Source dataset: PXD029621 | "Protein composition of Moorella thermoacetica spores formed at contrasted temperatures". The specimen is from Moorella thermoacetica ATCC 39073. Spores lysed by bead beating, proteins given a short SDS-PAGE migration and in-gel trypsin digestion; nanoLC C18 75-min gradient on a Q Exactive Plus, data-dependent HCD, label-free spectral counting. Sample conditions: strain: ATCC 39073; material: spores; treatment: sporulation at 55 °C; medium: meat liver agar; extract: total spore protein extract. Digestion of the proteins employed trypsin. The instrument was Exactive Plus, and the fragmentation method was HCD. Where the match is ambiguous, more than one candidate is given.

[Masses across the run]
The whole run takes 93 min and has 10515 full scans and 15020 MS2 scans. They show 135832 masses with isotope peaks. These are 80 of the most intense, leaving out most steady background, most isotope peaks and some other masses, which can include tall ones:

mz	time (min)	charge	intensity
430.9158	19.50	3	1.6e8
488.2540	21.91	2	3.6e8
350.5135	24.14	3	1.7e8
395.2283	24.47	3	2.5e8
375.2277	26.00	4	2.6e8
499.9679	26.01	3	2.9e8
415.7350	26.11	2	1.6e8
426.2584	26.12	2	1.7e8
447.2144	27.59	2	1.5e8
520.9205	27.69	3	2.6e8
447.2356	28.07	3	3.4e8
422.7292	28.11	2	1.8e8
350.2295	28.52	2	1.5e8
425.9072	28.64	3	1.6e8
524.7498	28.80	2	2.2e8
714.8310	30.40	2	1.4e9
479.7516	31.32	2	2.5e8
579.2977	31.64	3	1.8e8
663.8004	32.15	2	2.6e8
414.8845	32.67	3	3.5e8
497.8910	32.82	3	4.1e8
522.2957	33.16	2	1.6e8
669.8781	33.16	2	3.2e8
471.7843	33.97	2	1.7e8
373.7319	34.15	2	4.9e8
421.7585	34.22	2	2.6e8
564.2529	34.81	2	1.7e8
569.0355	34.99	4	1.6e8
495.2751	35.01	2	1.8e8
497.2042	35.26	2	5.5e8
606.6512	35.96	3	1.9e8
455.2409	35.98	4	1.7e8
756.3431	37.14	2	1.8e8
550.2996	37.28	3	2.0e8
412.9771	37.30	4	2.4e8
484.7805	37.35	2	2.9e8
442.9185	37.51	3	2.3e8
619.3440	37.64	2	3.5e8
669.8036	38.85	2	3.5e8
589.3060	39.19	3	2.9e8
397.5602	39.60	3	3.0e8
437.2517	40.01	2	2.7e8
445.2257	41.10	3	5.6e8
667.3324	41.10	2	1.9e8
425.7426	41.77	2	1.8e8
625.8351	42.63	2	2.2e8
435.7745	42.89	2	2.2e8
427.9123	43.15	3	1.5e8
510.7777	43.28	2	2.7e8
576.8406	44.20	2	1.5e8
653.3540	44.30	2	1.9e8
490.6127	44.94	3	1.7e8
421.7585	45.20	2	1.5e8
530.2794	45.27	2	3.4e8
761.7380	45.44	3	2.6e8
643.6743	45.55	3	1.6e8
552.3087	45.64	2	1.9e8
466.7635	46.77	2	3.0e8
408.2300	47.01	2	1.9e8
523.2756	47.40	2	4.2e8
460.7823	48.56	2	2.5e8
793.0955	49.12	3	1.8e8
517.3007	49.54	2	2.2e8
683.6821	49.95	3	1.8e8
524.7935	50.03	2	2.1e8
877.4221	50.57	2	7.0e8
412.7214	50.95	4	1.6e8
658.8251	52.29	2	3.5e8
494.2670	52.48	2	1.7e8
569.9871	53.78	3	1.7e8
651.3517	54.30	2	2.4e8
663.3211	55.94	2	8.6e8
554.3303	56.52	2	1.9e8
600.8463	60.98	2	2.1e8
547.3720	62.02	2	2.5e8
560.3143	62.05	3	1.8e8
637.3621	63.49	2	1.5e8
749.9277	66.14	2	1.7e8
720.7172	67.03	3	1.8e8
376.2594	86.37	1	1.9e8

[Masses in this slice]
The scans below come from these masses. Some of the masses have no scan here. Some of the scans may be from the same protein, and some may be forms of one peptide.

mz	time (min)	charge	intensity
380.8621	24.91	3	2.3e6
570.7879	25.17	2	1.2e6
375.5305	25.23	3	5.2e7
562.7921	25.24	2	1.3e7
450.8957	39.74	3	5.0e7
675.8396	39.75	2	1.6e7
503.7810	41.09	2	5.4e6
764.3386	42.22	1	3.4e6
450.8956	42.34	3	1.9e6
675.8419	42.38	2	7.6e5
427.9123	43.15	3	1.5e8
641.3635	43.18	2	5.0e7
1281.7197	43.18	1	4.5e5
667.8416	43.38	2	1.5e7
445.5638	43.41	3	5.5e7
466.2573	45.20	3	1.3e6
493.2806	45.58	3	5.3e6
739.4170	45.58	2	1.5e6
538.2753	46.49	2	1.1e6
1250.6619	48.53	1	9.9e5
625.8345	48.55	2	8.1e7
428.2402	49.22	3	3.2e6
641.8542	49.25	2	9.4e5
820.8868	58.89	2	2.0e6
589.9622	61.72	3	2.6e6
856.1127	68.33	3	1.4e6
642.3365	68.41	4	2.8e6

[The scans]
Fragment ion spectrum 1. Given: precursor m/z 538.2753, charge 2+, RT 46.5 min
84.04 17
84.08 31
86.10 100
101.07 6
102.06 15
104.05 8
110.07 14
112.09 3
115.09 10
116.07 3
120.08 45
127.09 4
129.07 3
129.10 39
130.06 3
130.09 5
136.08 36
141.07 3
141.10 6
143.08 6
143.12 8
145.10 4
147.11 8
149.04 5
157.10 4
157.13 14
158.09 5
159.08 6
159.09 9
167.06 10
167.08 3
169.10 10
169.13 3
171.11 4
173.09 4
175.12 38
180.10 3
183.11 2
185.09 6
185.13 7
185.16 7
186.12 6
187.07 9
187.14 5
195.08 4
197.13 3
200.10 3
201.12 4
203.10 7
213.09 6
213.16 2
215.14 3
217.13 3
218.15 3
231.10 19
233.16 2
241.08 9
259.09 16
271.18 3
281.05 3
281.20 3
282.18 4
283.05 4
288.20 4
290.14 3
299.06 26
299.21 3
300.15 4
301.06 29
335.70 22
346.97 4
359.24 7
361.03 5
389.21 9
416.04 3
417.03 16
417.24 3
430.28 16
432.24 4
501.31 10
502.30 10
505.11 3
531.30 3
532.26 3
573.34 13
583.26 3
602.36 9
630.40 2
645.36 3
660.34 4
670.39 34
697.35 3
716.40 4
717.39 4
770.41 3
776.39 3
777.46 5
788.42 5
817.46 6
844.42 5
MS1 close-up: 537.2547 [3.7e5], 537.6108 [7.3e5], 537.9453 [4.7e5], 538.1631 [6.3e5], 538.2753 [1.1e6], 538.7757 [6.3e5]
Peak labels: E-H2O immonium = 84.04, L/I immonium = 86.10, a1 = 102.06, R-NH3 immonium = 112.09, F immonium = 120.08, y1-NH3 = 158.09, y1 = 175.12, a2 = 231.10, b2-H2O = 241.08, b2 = 259.09, internal-PAI = 282.18, y2 = 290.14, y6²⁺ = 335.70, y3 = 389.21, y4 = 502.30, y5 = 573.34, y6 = 670.39, y7 = 817.46
Ranking: {"EEFPAIVDR": "99%"}
Source protein: Carbon monoxide dehydrogenase/acetyl-CoA synthase subunit alpha (P27988)
Apparently also in the isolation window: KTLGEMYGETAAAIR, charge 3, m/z 537.61; its peaks: y2 = 288.20, y3 = 359.24, y4 = 430.28, y5 = 501.31, y6 = 602.36, b6 = 660.34, y8 = 788.42

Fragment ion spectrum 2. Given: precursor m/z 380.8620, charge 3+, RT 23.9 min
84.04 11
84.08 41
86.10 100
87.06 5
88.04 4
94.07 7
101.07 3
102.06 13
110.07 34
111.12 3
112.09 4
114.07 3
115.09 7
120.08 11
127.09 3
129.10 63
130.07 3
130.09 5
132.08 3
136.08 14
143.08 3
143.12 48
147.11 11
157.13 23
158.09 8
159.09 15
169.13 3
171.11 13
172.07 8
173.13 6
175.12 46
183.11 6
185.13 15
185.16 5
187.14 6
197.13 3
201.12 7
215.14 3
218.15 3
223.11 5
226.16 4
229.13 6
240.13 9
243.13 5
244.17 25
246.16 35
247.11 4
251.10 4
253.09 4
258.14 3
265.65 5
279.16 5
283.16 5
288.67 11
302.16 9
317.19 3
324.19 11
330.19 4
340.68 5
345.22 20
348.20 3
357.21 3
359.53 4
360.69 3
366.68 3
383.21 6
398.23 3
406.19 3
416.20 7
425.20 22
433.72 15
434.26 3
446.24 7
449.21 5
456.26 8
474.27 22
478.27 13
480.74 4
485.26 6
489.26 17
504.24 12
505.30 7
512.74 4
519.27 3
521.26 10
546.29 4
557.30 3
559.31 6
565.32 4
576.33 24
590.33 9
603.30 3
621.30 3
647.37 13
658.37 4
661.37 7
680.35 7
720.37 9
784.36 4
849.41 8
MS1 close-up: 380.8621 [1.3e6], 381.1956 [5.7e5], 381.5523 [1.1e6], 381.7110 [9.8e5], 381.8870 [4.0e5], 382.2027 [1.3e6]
Peak labels: E-H2O immonium = 84.04, K-NH3 immonium = 84.08, E immonium = 102.06, R-NH3 immonium = 112.09, Y immonium = 136.08, y1-NH3 = 158.09, y1 = 175.12, y2-NH3 = 229.13, y2 = 246.16, y3 = 345.22, b3 = 357.21, precursor-CH4SO³⁺ = 359.53, y4-H2O = 456.26, y4 = 474.27, y8-CH4SO²⁺ = 489.26, y8-NH3²⁺ = 512.74, y8²⁺ = 521.26, y5-CH4SO = 557.30, y5 = 621.30, y6-CH4SO = 720.37, y6 = 784.36, y7-CH4SO = 849.41
Ranking: {"VKEYM[Oxidation]EVAR": "99%"}
Source protein: Carbon monoxide dehydrogenase/acetyl-CoA synthase subunit alpha (P27988)
Apparently also in the isolation window: HPLHVLEAAR, charge 3, m/z 381.55; its peaks: y3 = 317.19, b3 = 348.20, y4 = 446.24, b4 = 485.26

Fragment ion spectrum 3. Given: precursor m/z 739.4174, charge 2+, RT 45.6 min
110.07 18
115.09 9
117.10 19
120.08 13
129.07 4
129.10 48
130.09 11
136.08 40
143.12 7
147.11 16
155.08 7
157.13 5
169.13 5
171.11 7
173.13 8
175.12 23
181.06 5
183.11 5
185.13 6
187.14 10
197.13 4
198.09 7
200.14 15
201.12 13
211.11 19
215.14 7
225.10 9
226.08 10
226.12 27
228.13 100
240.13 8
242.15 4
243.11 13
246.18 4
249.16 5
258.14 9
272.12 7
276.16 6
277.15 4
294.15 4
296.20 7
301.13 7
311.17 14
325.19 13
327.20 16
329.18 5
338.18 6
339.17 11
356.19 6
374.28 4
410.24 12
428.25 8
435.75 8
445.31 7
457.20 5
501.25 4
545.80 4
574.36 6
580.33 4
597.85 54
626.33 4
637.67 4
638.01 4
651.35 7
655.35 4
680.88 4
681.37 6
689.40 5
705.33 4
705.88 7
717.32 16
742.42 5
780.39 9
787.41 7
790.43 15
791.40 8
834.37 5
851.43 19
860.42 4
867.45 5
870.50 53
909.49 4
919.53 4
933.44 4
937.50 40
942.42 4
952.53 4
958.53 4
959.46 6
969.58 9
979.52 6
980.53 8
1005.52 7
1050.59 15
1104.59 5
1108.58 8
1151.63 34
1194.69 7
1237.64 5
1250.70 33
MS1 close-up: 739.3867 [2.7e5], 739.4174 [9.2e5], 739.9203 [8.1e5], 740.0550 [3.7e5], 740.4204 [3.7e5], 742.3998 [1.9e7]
Peak labels: F immonium = 120.08, y1-H2O = 129.10, y1-NH3 = 130.09, y1 = 147.11, a2 = 200.14, b2-NH3 = 211.11, b2 = 228.13, y2 = 246.18, internal-QVT-H2O = 311.17, b3 = 327.20, internal-QVT = 329.18, y3 = 374.28, b4-H2O = 410.24, b4 = 428.25, y4 = 445.31, y5 = 574.36, y12-H2O²⁺ = 680.88, y12-NH3²⁺ = 681.37, y7 = 790.43, y8 = 937.50, y9 = 1050.59, y10 = 1151.63, y11 = 1250.70
Ranking: {"VQVTIFTDEAKVK": "99%"}
Source protein: Carbon monoxide dehydrogenase/acetyl-CoA synthase subunit alpha (P27988)

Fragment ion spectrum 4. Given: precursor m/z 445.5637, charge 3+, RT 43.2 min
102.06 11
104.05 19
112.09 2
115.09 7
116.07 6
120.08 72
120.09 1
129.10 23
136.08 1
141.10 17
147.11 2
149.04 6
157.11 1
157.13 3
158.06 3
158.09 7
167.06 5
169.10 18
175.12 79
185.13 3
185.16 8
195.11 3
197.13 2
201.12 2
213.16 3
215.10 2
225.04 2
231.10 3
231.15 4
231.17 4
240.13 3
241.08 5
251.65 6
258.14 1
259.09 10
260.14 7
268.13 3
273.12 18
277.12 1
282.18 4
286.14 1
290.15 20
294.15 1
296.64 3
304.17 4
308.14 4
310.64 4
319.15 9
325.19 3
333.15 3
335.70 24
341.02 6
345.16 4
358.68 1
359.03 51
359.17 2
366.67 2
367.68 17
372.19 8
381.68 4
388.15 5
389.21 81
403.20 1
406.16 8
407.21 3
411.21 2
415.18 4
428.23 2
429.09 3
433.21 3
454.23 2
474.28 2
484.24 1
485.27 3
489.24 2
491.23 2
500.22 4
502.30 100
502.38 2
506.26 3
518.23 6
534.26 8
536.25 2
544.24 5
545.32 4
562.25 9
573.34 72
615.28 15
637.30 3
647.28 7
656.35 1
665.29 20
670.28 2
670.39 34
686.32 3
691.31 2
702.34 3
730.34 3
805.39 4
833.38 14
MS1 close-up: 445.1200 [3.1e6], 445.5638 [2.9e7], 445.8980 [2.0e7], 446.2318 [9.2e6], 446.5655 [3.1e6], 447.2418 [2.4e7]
Compared with scan 1, this peptide measures about 259.13 Da heavier. Shared peaks include scan 1's y1, y2, y3, y4, y5, y6 and y6²⁺. Shifted by that mass: that scan's b2 to 518.23 (b4 here).
Peak labels: E immonium = 102.06, M immonium = 104.05, R-NH3 immonium = 112.09, F immonium = 120.08, internal-PA-CO = 141.10, y1-H2O = 157.11, internal-AI-CO = 157.13, y1-NH3 = 158.09, internal-PA = 169.10, y1 = 175.12, internal-AI = 185.13, internal-IV-CO = 185.16, y3²⁺ = 195.11, internal-IV = 213.16, internal-VD = 215.10, internal-EE-CO = 231.10, internal-KE-H2O = 240.13, internal-EE-H2O = 241.08, y4²⁺ = 251.65, internal-KE = 258.14, internal-EE = 259.09, b2 = 260.14, y2-NH3 = 273.12, internal-EF = 277.12, internal-PAI = 282.18, y2 = 290.15, b5²⁺ = 333.15, y6²⁺ = 335.70, y3-NH3 = 372.19, b6²⁺ = 381.68, internal-EEF-H2O = 388.15, y3 = 389.21, internal-EEF = 406.16, y4-NH3 = 485.27, b4-H2O = 500.22, y4 = 502.30, b4 = 518.23, internal-KEEF = 534.26, y5 = 573.34, a5 = 637.30, b5-H2O = 647.28, b5 = 665.29, y6 = 670.39, b7 = 833.38
Ranking: {"MKEEFPAIVDR": "98%"}
Source protein: Carbon monoxide dehydrogenase/acetyl-CoA synthase subunit alpha (P27988)

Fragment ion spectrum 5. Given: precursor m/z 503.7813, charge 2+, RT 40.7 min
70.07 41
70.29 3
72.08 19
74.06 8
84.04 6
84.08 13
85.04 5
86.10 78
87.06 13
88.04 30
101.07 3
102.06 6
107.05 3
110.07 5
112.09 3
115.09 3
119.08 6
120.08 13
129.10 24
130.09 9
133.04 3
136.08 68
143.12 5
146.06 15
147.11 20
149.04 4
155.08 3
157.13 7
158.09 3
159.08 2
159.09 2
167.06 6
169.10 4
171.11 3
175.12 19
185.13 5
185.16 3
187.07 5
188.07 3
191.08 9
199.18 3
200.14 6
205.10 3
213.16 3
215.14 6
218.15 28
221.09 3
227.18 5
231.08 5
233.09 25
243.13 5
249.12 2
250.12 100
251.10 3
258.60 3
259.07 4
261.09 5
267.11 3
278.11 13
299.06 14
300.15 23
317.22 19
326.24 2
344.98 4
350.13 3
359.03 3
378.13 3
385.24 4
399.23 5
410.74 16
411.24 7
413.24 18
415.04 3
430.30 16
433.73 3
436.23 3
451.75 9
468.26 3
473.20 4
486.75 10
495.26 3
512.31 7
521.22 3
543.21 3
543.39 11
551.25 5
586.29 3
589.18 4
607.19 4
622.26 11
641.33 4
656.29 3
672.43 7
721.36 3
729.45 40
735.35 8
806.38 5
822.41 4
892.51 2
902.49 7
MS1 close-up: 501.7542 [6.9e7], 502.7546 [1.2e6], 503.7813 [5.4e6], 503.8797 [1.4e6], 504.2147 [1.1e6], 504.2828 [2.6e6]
Peak labels: V immonium = 72.08, E-H2O immonium = 84.04, K-NH3 immonium = 84.08, L/I immonium = 86.10, a1 = 87.06, E immonium = 102.06, y1-H2O = 129.10, y1-NH3 = 130.09, Y immonium = 136.08, internal-VA-CO = 143.12, y1 = 147.11, internal-GE-CO = 159.08, internal-VA = 171.11, internal-LV-CO = 185.16, internal-GE = 187.07, internal-IL-CO = 199.18, y2-H2O = 200.14, internal-LV = 213.16, internal-EI-CO = 215.14, y2 = 218.15, internal-YG = 221.09, internal-IL = 227.18, internal-EI = 243.13, a2 = 250.12, b2-NH3 = 261.09, b2 = 278.11, internal-GEI = 300.15, y3 = 317.22, internal-ILV = 326.24, internal-YGE = 350.13, internal-GEIL = 413.24, y4 = 430.30, precursor-NH3²⁺ = 495.26, y5 = 543.39, y6 = 672.43, y7 = 729.45, y8 = 892.51
Ranking: {"NYGEILVAK": "99%"}
Source protein: Carbon monoxide dehydrogenase/acetyl-CoA synthase subunit alpha (P27988)

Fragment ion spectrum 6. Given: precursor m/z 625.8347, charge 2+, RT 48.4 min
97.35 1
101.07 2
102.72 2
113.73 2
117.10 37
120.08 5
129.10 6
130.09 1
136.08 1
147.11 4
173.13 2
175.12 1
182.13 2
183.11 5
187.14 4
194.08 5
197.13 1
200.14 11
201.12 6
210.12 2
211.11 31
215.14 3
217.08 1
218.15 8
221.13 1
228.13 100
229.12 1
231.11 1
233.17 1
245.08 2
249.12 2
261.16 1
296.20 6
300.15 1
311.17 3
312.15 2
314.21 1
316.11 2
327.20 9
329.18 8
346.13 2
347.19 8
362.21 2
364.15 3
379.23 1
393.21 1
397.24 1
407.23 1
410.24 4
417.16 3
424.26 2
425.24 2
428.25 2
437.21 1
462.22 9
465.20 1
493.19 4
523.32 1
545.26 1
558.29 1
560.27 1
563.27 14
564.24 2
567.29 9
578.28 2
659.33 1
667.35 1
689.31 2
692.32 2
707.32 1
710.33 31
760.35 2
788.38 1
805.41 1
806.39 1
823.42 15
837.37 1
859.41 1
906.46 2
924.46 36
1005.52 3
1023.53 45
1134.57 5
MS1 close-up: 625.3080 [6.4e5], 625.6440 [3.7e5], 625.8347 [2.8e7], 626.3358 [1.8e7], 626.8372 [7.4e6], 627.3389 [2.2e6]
Against scan 3, this peptide measures about 227.17 Da lighter. Recurring here: that scan's b2, b3, b4 and y1. Moved by the same mass: that scan's y4 to 218.15 (y2 here), y5 to 347.19 (y3 here), y7 to 563.27 (y5 here), y8 to 710.33 (y6 here), y9 to 823.42 (y7 here).
Peak labels: Q immonium = 101.07, F immonium = 120.08, y1-H2O = 129.10, y1-NH3 = 130.09, y1 = 147.11, internal-TI-CO = 187.14, internal-TI-H2O = 197.13, a2 = 200.14, y2-NH3 = 201.12, b2-H2O = 210.12, b2-NH3 = 211.11, internal-TI = 215.14, internal-TD = 217.08, y2 = 218.15, internal-FT-CO = 221.13, b2 = 228.13, internal-FT-H2O = 231.11, internal-IF-CO = 233.17, internal-DE = 245.08, internal-FT = 249.12, internal-IF = 261.16, internal-VTI-H2O = 296.20, internal-VTI = 314.21, internal-DEA = 316.11, b3 = 327.20, y3-H2O = 329.18, y3 = 347.19, internal-TIF = 362.21, internal-FTD = 364.15, b4-H2O = 410.24, internal-TDEA = 417.16, b4 = 428.25, y4 = 462.22, internal-FTDE = 493.19, b5-H2O = 523.32, y5-H2O = 545.26, y5 = 563.27, y10-H2O²⁺ = 567.29, y6-H2O = 692.32, y6 = 710.33, y7-H2O = 805.41, y7-NH3 = 806.39, y7 = 823.42, y8-H2O = 906.46, y8 = 924.46, y9-H2O = 1005.52, y9 = 1023.53, y10-NH3 = 1134.57
Ranking: {"VQVTIFTDEAK": "99%"}
Source protein: Carbon monoxide dehydrogenase/acetyl-CoA synthase subunit alpha (P27988)

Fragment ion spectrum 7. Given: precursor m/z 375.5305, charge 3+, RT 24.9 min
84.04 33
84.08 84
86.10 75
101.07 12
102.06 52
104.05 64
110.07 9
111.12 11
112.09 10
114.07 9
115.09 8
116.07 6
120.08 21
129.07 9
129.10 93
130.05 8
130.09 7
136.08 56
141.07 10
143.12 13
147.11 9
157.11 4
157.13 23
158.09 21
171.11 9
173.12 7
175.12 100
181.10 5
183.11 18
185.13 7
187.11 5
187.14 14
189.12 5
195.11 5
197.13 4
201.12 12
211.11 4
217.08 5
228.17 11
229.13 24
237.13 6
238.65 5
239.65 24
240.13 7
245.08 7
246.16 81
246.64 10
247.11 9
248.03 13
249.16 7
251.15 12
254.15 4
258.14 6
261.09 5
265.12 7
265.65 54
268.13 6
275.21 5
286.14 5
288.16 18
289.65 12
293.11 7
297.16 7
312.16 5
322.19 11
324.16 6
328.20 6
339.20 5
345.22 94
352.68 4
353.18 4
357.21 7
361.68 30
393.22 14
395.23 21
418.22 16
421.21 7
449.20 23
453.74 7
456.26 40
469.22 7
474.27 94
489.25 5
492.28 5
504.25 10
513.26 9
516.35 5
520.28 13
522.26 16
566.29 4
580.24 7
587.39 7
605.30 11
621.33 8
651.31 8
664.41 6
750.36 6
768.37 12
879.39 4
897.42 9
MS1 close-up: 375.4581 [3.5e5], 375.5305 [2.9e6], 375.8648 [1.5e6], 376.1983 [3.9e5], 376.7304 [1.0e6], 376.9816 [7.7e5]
Relative to scan 2, this peptide measures about 15.99 Da lighter. Recurring here: scan 2's b3, y1, y2, y3 and y4. Shifted by that mass, divided by the ion's charge: scan 2's y5 to 605.30, y6 to 768.37, y8²⁺ to 513.26.
Peak labels: E-H2O immonium = 84.04, K-NH3 immonium = 84.08, E immonium = 102.06, M immonium = 104.05, R-NH3 immonium = 112.09, Y immonium = 136.08, internal-VA-CO = 143.12, y1-H2O = 157.11, y1-NH3 = 158.09, internal-VA = 171.11, y3²⁺ = 173.12, y1 = 175.12, b2 = 228.17, y2-NH3 = 229.13, internal-KE-H2O = 240.13, y2 = 246.16, internal-KE = 258.14, internal-ME = 261.09, internal-EY-CO = 265.12, internal-EY = 293.11, y3-NH3 = 328.20, b3-H2O = 339.20, y3 = 345.22, b3 = 357.21, internal-KEY = 421.21, y4-H2O = 456.26, y4 = 474.27, a4 = 492.28, y8-H2O²⁺ = 504.25, y8²⁺ = 513.26, b4 = 520.28, y5 = 605.30, b5 = 651.31, y6-H2O = 750.36, y6 = 768.37, y7-H2O = 879.39, y7 = 897.42
Ranking: {"VKEYMEVAR": "99%"}
Source protein: Carbon monoxide dehydrogenase/acetyl-CoA synthase subunit alpha (P27988)

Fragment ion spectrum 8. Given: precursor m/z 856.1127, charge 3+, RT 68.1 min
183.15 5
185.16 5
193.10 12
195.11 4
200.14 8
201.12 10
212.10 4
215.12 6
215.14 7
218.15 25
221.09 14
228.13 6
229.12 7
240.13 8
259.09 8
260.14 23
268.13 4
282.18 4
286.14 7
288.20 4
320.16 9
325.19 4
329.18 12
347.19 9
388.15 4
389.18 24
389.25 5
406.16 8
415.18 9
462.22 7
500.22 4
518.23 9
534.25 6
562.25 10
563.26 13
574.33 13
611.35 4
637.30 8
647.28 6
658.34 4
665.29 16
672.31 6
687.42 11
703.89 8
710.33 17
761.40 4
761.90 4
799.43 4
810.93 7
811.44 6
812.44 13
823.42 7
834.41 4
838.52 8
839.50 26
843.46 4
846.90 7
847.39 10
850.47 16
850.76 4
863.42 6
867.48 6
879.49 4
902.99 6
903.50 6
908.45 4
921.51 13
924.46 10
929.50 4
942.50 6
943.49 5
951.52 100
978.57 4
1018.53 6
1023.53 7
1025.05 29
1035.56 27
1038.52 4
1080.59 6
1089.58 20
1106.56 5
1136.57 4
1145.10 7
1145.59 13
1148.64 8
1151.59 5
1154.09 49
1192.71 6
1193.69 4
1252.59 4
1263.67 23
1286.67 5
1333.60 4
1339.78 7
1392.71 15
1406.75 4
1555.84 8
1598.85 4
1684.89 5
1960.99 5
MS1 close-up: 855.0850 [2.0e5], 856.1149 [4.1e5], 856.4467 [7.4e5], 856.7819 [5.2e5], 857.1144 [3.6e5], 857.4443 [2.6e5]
Against scan 4, this peptide measures about 1231.65 Da heavier. Recurring here: scan 4's b2, b4 and b5. Shifted by that mass, divided by the ion's charge: scan 4's y1 to 1406.75 (y12 here), y3²⁺ to 810.93 (y14²⁺ here), y4²⁺ to 867.48 (y15²⁺ here), y6²⁺ to 951.52 (y17²⁺ here).
Peak labels: y2-H2O = 200.14, y2-NH3 = 201.12, internal-TI = 215.14, y2 = 218.15, internal-VQ = 228.13, internal-EE = 259.09, b2 = 260.14, internal-PAI = 282.18, y3-H2O = 329.18, y3 = 347.19, internal-EEF-H2O = 388.15, b3 = 389.18, internal-EEF = 406.16, y4 = 462.22, b4-H2O = 500.22, b4 = 518.23, internal-KEEF = 534.25, y5 = 563.26, a5 = 637.30, b5-H2O = 647.28, b5 = 665.29, y12²⁺ = 703.89, y6 = 710.33, y13²⁺ = 761.40, y13²⁺+i = 761.90, y14²⁺ = 810.93, y7 = 823.42, y15²⁺ = 867.48, y16²⁺ = 902.99, y8 = 924.46, y17-H2O²⁺ = 942.50, y17²⁺ = 951.52, y9 = 1023.53, y18²⁺ = 1025.05, y19²⁺ = 1089.58, y20-H2O²⁺ = 1145.10, y20-NH3²⁺ = 1145.59, y10 = 1151.59, y20²⁺ = 1154.09, y12 = 1406.75
Ranking: {"MKEEFPAIVDRVQVTIFTDEAK": "99%"}
Source protein: Carbon monoxide dehydrogenase/acetyl-CoA synthase subunit alpha (P27988)

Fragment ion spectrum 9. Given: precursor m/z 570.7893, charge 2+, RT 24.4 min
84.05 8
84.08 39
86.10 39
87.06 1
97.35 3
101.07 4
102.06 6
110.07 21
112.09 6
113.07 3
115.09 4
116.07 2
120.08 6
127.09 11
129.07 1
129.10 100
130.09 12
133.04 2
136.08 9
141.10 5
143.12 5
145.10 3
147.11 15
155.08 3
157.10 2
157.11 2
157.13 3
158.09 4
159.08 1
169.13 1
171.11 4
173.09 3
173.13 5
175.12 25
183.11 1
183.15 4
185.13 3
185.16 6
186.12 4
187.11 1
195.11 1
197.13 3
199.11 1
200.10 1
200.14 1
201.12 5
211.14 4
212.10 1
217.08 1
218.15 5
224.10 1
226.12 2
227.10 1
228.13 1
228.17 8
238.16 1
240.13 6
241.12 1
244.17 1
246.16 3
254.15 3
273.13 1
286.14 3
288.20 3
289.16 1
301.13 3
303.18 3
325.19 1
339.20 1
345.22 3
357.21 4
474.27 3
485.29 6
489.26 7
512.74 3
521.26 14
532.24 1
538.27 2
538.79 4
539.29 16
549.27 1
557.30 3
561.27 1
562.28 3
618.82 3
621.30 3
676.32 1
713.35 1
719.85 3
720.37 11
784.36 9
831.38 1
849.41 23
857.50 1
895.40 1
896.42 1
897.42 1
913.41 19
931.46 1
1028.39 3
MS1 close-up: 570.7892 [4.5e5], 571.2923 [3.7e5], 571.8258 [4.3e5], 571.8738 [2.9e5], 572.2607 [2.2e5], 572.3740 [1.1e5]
Same neutral mass as scan 2, in a different charge state and at about the same time. Shared peaks include that scan's b3, y1, y2, y3, y4, y5, y6 and y8²⁺.
Peak labels: E-H2O immonium = 84.05, K-NH3 immonium = 84.08, E immonium = 102.06, R-NH3 immonium = 112.09, Y immonium = 136.08, y1-H2O = 157.11, y1-NH3 = 158.09, y1 = 175.12, b2-NH3 = 211.14, b2 = 228.17, y2 = 246.16, b3-H2O = 339.20, y3 = 345.22, b3 = 357.21, y4 = 474.27, y8-CH4SO²⁺ = 489.26, y8-NH3²⁺ = 512.74, y8²⁺ = 521.26, precursor-CH4SO²⁺ = 538.79, y5-CH4SO = 557.30, precursor-NH3²⁺ = 562.28, y5 = 621.30, y6-CH4SO = 720.37, y6 = 784.36, y7-CH4SO = 849.41, y7-H2O = 895.40, y7 = 913.41
Ranking: {"VKEYM[Oxidation]EVAR": "99%"}
Source protein: Carbon monoxide dehydrogenase/acetyl-CoA synthase subunit alpha (P27988)

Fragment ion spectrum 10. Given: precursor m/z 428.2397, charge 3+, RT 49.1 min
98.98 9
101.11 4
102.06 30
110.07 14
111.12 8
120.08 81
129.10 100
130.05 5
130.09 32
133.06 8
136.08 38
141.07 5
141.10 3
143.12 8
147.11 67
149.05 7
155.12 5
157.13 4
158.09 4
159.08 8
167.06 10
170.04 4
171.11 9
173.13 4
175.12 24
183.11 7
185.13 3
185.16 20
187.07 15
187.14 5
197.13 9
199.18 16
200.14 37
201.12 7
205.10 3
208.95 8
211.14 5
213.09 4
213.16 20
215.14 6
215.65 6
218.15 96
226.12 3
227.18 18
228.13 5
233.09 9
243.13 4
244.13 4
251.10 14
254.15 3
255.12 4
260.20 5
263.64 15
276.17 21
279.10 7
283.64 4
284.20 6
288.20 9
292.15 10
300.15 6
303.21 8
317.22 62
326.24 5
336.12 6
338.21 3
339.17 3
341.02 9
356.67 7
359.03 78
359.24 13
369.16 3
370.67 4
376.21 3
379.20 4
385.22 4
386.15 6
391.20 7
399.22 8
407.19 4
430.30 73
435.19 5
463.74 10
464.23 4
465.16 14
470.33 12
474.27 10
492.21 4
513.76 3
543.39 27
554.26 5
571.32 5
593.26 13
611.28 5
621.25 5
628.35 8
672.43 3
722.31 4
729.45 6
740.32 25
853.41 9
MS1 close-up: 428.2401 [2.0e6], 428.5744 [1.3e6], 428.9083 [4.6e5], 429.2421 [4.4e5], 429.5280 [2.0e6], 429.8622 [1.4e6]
Relative to scan 5, this peptide measures about 276.15 Da heavier. Shared peaks include scan 5's y1, y2, y3, y4, y5, y6 and y7. Moved by the same mass: scan 5's b2 to 554.26 (b4 here).
Peak labels: K immonium = 101.11, E immonium = 102.06, F immonium = 120.08, y1-H2O = 129.10, y1-NH3 = 130.09, Y immonium = 136.08, internal-VA-CO = 143.12, y1 = 147.11, internal-GE-CO = 159.08, internal-VA = 171.11, internal-LV-CO = 185.16, internal-GE = 187.07, internal-IL-CO = 199.18, y2-H2O = 200.14, y2-NH3 = 201.12, internal-LV = 213.16, internal-EI-CO = 215.14, y4²⁺ = 215.65, y2 = 218.15, internal-IL = 227.18, internal-EI = 243.13, internal-KN[Deamidated] = 244.13, internal-N[Deamidated]Y-CO = 251.10, b2 = 276.17, internal-N[Deamidated]Y = 279.10, internal-LVA = 284.20, internal-GEI = 300.15, y3 = 317.22, internal-ILV = 326.24, internal-N[Deamidated]YG = 336.12, b6²⁺ = 370.67, b3 = 391.20, internal-KN[Deamidated]Y = 407.19, y4 = 430.30, internal-N[Deamidated]YGE = 465.16, y5 = 543.39, b4 = 554.26, b5 = 611.28, y6 = 672.43, b6-H2O = 722.31, y7 = 729.45, b6 = 740.32, b7 = 853.41
Ranking: {"FKN[Deamidated]YGEILVAK": "99%"}
Source protein: Carbon monoxide dehydrogenase/acetyl-CoA synthase subunit alpha (P27988)

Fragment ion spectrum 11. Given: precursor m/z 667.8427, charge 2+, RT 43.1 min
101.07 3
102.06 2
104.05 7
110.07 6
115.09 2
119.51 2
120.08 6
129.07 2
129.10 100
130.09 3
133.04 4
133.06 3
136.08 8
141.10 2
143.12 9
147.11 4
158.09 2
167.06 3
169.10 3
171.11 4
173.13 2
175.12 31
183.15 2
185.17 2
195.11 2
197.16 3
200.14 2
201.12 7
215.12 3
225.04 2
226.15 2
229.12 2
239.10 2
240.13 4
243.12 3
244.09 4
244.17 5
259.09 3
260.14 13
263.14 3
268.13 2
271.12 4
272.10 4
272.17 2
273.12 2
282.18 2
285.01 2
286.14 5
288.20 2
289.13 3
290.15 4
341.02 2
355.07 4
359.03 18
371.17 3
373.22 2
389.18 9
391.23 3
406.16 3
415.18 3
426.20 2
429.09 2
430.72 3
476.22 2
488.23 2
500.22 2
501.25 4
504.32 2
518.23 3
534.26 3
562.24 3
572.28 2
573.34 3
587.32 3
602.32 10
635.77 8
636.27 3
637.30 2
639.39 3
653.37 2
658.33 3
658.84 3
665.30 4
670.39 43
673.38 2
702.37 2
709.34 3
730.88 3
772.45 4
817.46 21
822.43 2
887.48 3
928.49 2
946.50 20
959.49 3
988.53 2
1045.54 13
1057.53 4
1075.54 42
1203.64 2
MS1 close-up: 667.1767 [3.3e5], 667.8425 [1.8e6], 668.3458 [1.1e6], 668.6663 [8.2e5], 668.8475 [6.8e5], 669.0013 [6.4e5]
The same neutral mass as scan 4, in a different charge state and at about the same time. The peaks in common include scan 4's b2, b4, b5, y1, y2, y5 and y6.
Peak labels: E immonium = 102.06, M immonium = 104.05, F immonium = 120.08, internal-PA-CO = 141.10, y1-NH3 = 158.09, internal-PA = 169.10, y1 = 175.12, b2-NH3 = 243.12, internal-EE = 259.09, b2 = 260.14, y2-NH3 = 273.12, internal-PAI = 282.18, y2 = 290.15, b3-H2O = 371.17, internal-EEF = 406.16, b4-H2O = 500.22, b4 = 518.23, internal-KEEF = 534.26, y5 = 573.34, y10²⁺ = 602.32, a5 = 637.30, y6-NH3 = 653.37, precursor-H2O²⁺ = 658.84, b5 = 665.30, y6 = 670.39, y7 = 817.46, y8-H2O = 928.49, y8 = 946.50, b9 = 1045.54, y9-H2O = 1057.53, y9 = 1075.54, y10 = 1203.64
Ranking: {"MKEEFPAIVDR": "99%"}
Source protein: Carbon monoxide dehydrogenase/acetyl-CoA synthase subunit alpha (P27988)

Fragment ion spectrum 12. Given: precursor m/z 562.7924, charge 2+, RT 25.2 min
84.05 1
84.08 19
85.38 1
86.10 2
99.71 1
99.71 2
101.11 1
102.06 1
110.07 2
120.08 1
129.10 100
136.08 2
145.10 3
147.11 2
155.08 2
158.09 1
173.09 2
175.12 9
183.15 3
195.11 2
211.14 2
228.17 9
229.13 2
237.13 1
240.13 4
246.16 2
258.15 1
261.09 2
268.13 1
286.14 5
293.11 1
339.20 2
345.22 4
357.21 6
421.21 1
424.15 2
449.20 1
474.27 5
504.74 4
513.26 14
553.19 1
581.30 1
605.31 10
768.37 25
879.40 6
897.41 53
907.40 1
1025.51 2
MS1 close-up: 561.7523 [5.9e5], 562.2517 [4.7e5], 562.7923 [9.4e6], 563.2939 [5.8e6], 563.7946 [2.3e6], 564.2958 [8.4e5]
Same neutral mass as scan 7, at another charge and at about the same time. Recurring here: scan 7's y1, y2, y3, y4, y5, y6, y7 and y8²⁺.
Peak labels: E-H2O immonium = 84.05, K-NH3 immonium = 84.08, K immonium = 101.11, E immonium = 102.06, Y immonium = 136.08, y1-NH3 = 158.09, y1 = 175.12, b2-NH3 = 211.14, b2 = 228.17, y2-NH3 = 229.13, internal-KE-H2O = 240.13, y2 = 246.16, internal-KE = 258.15, internal-ME = 261.09, internal-EY = 293.11, b3-H2O = 339.20, y3 = 345.22, b3 = 357.21, internal-KEY = 421.21, internal-EYM = 424.15, y4 = 474.27, y8-NH3²⁺ = 504.74, y8²⁺ = 513.26, internal-EYME = 553.19, y5 = 605.31, y6 = 768.37, y7-H2O = 879.40, y7 = 897.41, y8 = 1025.51
Ranking: {"VKEYMEVAR": "99%"}
Source protein: Carbon monoxide dehydrogenase/acetyl-CoA synthase subunit alpha (P27988)

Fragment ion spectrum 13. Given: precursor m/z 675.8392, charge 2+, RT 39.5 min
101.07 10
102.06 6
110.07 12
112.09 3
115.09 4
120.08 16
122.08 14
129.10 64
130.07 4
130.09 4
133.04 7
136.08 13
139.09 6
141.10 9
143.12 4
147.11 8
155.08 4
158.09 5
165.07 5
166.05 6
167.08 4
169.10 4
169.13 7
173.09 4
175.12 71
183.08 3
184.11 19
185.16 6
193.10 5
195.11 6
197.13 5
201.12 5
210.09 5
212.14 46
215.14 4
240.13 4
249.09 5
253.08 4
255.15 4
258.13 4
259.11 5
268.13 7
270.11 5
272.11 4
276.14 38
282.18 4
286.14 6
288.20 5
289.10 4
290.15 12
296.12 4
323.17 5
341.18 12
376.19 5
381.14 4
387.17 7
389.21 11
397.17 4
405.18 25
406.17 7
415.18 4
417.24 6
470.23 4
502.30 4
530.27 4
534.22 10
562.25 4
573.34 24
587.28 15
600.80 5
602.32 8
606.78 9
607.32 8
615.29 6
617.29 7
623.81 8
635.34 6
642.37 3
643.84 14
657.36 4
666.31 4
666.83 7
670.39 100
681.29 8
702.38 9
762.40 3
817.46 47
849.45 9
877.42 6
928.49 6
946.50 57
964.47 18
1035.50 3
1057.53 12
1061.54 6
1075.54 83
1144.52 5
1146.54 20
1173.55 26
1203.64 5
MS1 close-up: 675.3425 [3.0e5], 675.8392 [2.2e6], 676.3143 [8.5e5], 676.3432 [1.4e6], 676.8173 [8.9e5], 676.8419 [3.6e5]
Relative to scan 11, this peptide measures about 15.99 Da heavier. Recurring here: that scan's y2, y5, y6, y7, y8, y9, y10 and y10²⁺. Shifted by that mass: scan 11's b2 to 276.14, b4 to 534.22, b5 to 681.29.
Peak labels: E immonium = 102.06, R-NH3 immonium = 112.09, F immonium = 120.08, internal-PA-CO = 141.10, y1-NH3 = 158.09, internal-PA = 169.10, y1 = 175.12, b2-CH4SO = 212.14, b2-H2O = 258.13, b2-NH3 = 259.11, b2 = 276.14, internal-PAI = 282.18, y2 = 290.15, b3-CH4SO = 341.18, b3-H2O = 387.17, y3 = 389.21, b3 = 405.18, b4-CH4SO = 470.23, y4 = 502.30, b4 = 534.22, y5 = 573.34, y10²⁺ = 602.32, b5-CH4SO = 617.29, precursor-CH4SO²⁺ = 643.84, precursor-H2O²⁺ = 666.83, y6 = 670.39, b5 = 681.29, y7 = 817.46, y8-H2O = 928.49, y8 = 946.50, y9-H2O = 1057.53, y9 = 1075.54, y10 = 1203.64
Ranking: {"M[Oxidation]KEEFPAIVDR": "99%"}
Source protein: Carbon monoxide dehydrogenase/acetyl-CoA synthase subunit alpha (P27988)

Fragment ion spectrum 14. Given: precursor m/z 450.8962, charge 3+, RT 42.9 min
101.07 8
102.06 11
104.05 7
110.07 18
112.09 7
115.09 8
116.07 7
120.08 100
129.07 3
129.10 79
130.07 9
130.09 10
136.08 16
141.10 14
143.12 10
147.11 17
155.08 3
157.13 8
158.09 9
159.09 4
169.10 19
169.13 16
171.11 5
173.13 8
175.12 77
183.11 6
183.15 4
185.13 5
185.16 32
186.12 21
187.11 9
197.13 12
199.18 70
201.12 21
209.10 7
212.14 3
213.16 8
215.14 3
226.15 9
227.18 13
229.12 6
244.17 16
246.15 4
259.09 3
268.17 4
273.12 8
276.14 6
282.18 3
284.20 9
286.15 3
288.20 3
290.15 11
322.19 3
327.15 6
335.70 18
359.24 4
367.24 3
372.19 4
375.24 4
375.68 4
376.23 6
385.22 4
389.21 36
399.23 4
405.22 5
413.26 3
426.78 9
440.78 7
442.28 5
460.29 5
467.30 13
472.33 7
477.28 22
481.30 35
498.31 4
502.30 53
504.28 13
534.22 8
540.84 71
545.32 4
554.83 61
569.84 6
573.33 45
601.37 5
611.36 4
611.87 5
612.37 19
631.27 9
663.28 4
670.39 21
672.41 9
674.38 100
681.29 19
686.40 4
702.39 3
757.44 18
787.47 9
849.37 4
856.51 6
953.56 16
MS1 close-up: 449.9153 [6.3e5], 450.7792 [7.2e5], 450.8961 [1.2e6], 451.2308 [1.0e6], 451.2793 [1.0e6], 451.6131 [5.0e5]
The same neutral mass as scan 13, at another charge, but 3 min later. Shared peaks include that scan's b4, b5, y1, y2, y3, y4, y5 and y6.
Peak labels: E immonium = 102.06, M immonium = 104.05, R-NH3 immonium = 112.09, F immonium = 120.08, y1-NH3 = 158.09, y1 = 175.12, b2-CH4SO = 212.14, y2-NH3 = 273.12, b2 = 276.14, internal-PAI = 282.18, internal-AIV = 284.20, y2 = 290.15, y6²⁺ = 335.70, y3-NH3 = 372.19, y3 = 389.21, y4 = 502.30, b4 = 534.22, y5 = 573.33, b5-H2O = 663.28, y6 = 670.39, b5 = 681.29
Ranking: {"M[Oxidation]KEEFPAIVDR": "98%"}
Source protein: Carbon monoxide dehydrogenase/acetyl-CoA synthase subunit alpha (P27988)

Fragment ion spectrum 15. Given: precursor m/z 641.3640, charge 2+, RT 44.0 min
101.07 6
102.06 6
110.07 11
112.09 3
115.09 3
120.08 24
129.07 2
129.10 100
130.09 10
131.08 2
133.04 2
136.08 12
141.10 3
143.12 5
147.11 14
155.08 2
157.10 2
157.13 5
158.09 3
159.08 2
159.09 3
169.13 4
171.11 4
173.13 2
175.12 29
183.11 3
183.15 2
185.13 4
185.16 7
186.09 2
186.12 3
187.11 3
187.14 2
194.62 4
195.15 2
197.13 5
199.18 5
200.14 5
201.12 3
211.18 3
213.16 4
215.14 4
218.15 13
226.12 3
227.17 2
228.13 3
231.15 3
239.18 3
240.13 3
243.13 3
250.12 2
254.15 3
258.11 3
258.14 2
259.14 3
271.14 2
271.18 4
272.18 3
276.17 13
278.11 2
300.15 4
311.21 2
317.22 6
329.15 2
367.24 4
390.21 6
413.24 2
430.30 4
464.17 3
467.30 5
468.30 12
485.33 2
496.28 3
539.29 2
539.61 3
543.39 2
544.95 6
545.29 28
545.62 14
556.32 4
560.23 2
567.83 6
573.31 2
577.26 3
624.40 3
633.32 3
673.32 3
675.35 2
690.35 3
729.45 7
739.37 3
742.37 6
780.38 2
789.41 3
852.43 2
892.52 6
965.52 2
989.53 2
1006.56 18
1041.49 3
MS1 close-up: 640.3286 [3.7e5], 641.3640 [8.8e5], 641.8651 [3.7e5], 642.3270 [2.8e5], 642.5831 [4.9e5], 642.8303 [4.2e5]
Relative to scan 10, this peptide measures about 0.98 Da lighter. Shared peaks include that scan's b2, y1, y2, y3, y4, y5 and y7. Moved by the same mass: scan 10's b3 to 390.21, b7 to 852.43.
Peak labels: E immonium = 102.06, F immonium = 120.08, y1-H2O = 129.10, y1-NH3 = 130.09, Y immonium = 136.08, y1 = 147.11, y2-H2O = 200.14, y2-NH3 = 201.12, y2 = 218.15, b2-NH3 = 259.14, b2 = 276.17, internal-GEI = 300.15, y3 = 317.22, b3 = 390.21, y4 = 430.30, internal-NYGE = 464.17, y5 = 543.39, y10²⁺ = 567.83, y7 = 729.45, b7 = 852.43, y8 = 892.52, y9-NH3 = 989.53, y9 = 1006.56
Ranking: {"FKNYGEILVAK": "99%"}
Source protein: Carbon monoxide dehydrogenase/acetyl-CoA synthase subunit alpha (P27988)

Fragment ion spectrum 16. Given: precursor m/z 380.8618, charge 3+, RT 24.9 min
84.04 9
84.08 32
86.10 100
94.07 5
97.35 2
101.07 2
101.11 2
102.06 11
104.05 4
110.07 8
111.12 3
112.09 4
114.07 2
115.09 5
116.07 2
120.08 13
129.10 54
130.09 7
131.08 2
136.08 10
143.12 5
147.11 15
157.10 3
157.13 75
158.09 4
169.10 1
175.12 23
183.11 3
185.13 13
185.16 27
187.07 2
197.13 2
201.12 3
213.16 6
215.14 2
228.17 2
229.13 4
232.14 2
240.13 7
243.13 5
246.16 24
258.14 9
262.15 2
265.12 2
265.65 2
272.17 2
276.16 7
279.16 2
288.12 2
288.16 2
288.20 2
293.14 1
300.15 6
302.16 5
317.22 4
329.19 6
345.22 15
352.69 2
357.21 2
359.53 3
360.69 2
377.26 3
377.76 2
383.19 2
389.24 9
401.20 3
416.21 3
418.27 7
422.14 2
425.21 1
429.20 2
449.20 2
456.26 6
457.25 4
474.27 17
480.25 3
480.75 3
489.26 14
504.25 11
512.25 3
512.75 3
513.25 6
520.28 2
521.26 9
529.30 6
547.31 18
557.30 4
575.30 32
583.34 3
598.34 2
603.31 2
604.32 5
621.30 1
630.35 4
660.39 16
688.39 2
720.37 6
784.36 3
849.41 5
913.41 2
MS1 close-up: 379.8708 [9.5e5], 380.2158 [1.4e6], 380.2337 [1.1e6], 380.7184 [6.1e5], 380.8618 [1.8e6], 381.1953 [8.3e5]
Same neutral mass as scan 9, at another charge. Recurring here: that scan's y1, y2, y3, y4, y5, y6, y7 and y8²⁺.
Peak labels: E-H2O immonium = 84.04, K-NH3 immonium = 84.08, K immonium = 101.11, E immonium = 102.06, M immonium = 104.05, R-NH3 immonium = 112.09, Y immonium = 136.08, y1-NH3 = 158.09, y1 = 175.12, b2 = 228.17, y2-NH3 = 229.13, y2 = 246.16, y3 = 345.22, b3 = 357.21, precursor-CH4SO³⁺ = 359.53, y4-H2O = 456.26, y4 = 474.27, y8-CH4SO²⁺ = 489.26, y8-H2O²⁺ = 512.25, y8-NH3²⁺ = 512.75, b4 = 520.28, y8²⁺ = 521.26, y5-CH4SO = 557.30, b5-CH4SO = 603.31, y5 = 621.30, y6-CH4SO = 720.37, y6 = 784.36, y7-CH4SO = 849.41, y7 = 913.41
Ranking: {"VKEYM[Oxidation]EVAR": "99%"}
Source protein: Carbon monoxide dehydrogenase/acetyl-CoA synthase subunit alpha (P27988)
Apparently also in the isolation window: VLETGLK, charge 2, m/z 380.23; its peaks: y1 = 147.11, b2 = 213.16, y3 = 317.22, y4 = 418.27, y5 = 547.31, y6 = 660.39

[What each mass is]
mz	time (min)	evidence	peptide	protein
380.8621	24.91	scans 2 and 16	VKEYM[Oxidation]EVAR	Carbon monoxide dehydrogenase/acetyl-CoA synthase subunit alpha (P27988)
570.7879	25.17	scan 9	VKEYM[Oxidation]EVAR	Carbon monoxide dehydrogenase/acetyl-CoA synthase subunit alpha (P27988)
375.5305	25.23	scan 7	VKEYMEVAR	Carbon monoxide dehydrogenase/acetyl-CoA synthase subunit alpha (P27988)
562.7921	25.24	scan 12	VKEYMEVAR	Carbon monoxide dehydrogenase/acetyl-CoA synthase subunit alpha (P27988)
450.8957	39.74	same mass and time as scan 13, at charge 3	M[Oxidation]KEEFPAIVDR	Carbon monoxide dehydrogenase/acetyl-CoA synthase subunit alpha (P27988)
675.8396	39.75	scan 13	M[Oxidation]KEEFPAIVDR	Carbon monoxide dehydrogenase/acetyl-CoA synthase subunit alpha (P27988)
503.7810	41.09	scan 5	NYGEILVAK	Carbon monoxide dehydrogenase/acetyl-CoA synthase subunit alpha (P27988)
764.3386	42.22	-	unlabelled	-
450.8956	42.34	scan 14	M[Oxidation]KEEFPAIVDR	Carbon monoxide dehydrogenase/acetyl-CoA synthase subunit alpha (P27988)
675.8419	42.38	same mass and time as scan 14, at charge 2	M[Oxidation]KEEFPAIVDR	Carbon monoxide dehydrogenase/acetyl-CoA synthase subunit alpha (P27988)
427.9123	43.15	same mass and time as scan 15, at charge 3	FKNYGEILVAK	Carbon monoxide dehydrogenase/acetyl-CoA synthase subunit alpha (P27988)
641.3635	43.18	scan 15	FKNYGEILVAK	Carbon monoxide dehydrogenase/acetyl-CoA synthase subunit alpha (P27988)
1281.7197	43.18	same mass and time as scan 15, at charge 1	FKNYGEILVAK	Carbon monoxide dehydrogenase/acetyl-CoA synthase subunit alpha (P27988)
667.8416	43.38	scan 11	MKEEFPAIVDR	Carbon monoxide dehydrogenase/acetyl-CoA synthase subunit alpha (P27988)
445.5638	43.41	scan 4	MKEEFPAIVDR	Carbon monoxide dehydrogenase/acetyl-CoA synthase subunit alpha (P27988)
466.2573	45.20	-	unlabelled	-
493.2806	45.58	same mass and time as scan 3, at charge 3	VQVTIFTDEAKVK	Carbon monoxide dehydrogenase/acetyl-CoA synthase subunit alpha (P27988)
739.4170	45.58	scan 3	VQVTIFTDEAKVK	Carbon monoxide dehydrogenase/acetyl-CoA synthase subunit alpha (P27988)
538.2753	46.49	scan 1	EEFPAIVDR	Carbon monoxide dehydrogenase/acetyl-CoA synthase subunit alpha (P27988)
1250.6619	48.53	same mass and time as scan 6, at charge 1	VQVTIFTDEAK	Carbon monoxide dehydrogenase/acetyl-CoA synthase subunit alpha (P27988)
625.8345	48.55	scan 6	VQVTIFTDEAK	Carbon monoxide dehydrogenase/acetyl-CoA synthase subunit alpha (P27988)
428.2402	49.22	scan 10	FKN[Deamidated]YGEILVAK	Carbon monoxide dehydrogenase/acetyl-CoA synthase subunit alpha (P27988)
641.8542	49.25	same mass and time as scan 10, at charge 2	FKN[Deamidated]YGEILVAK	Carbon monoxide dehydrogenase/acetyl-CoA synthase subunit alpha (P27988)
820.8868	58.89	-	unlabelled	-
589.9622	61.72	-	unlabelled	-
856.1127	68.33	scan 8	MKEEFPAIVDRVQVTIFTDEAK	Carbon monoxide dehydrogenase/acetyl-CoA synthase subunit alpha (P27988)
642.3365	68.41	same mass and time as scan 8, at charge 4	MKEEFPAIVDRVQVTIFTDEAK	Carbon monoxide dehydrogenase/acetyl-CoA synthase subunit alpha (P27988)

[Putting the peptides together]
- Scans 1, 2, 3, 4, 5, 6, 7, 8, 9, 10, 11, 12, 13, 14, 15 and 16: 8 peptides of Carbon monoxide dehydrogenase/acetyl-CoA synthase subunit alpha (P27988). These scans cover residues 441-482 of its 729 residues.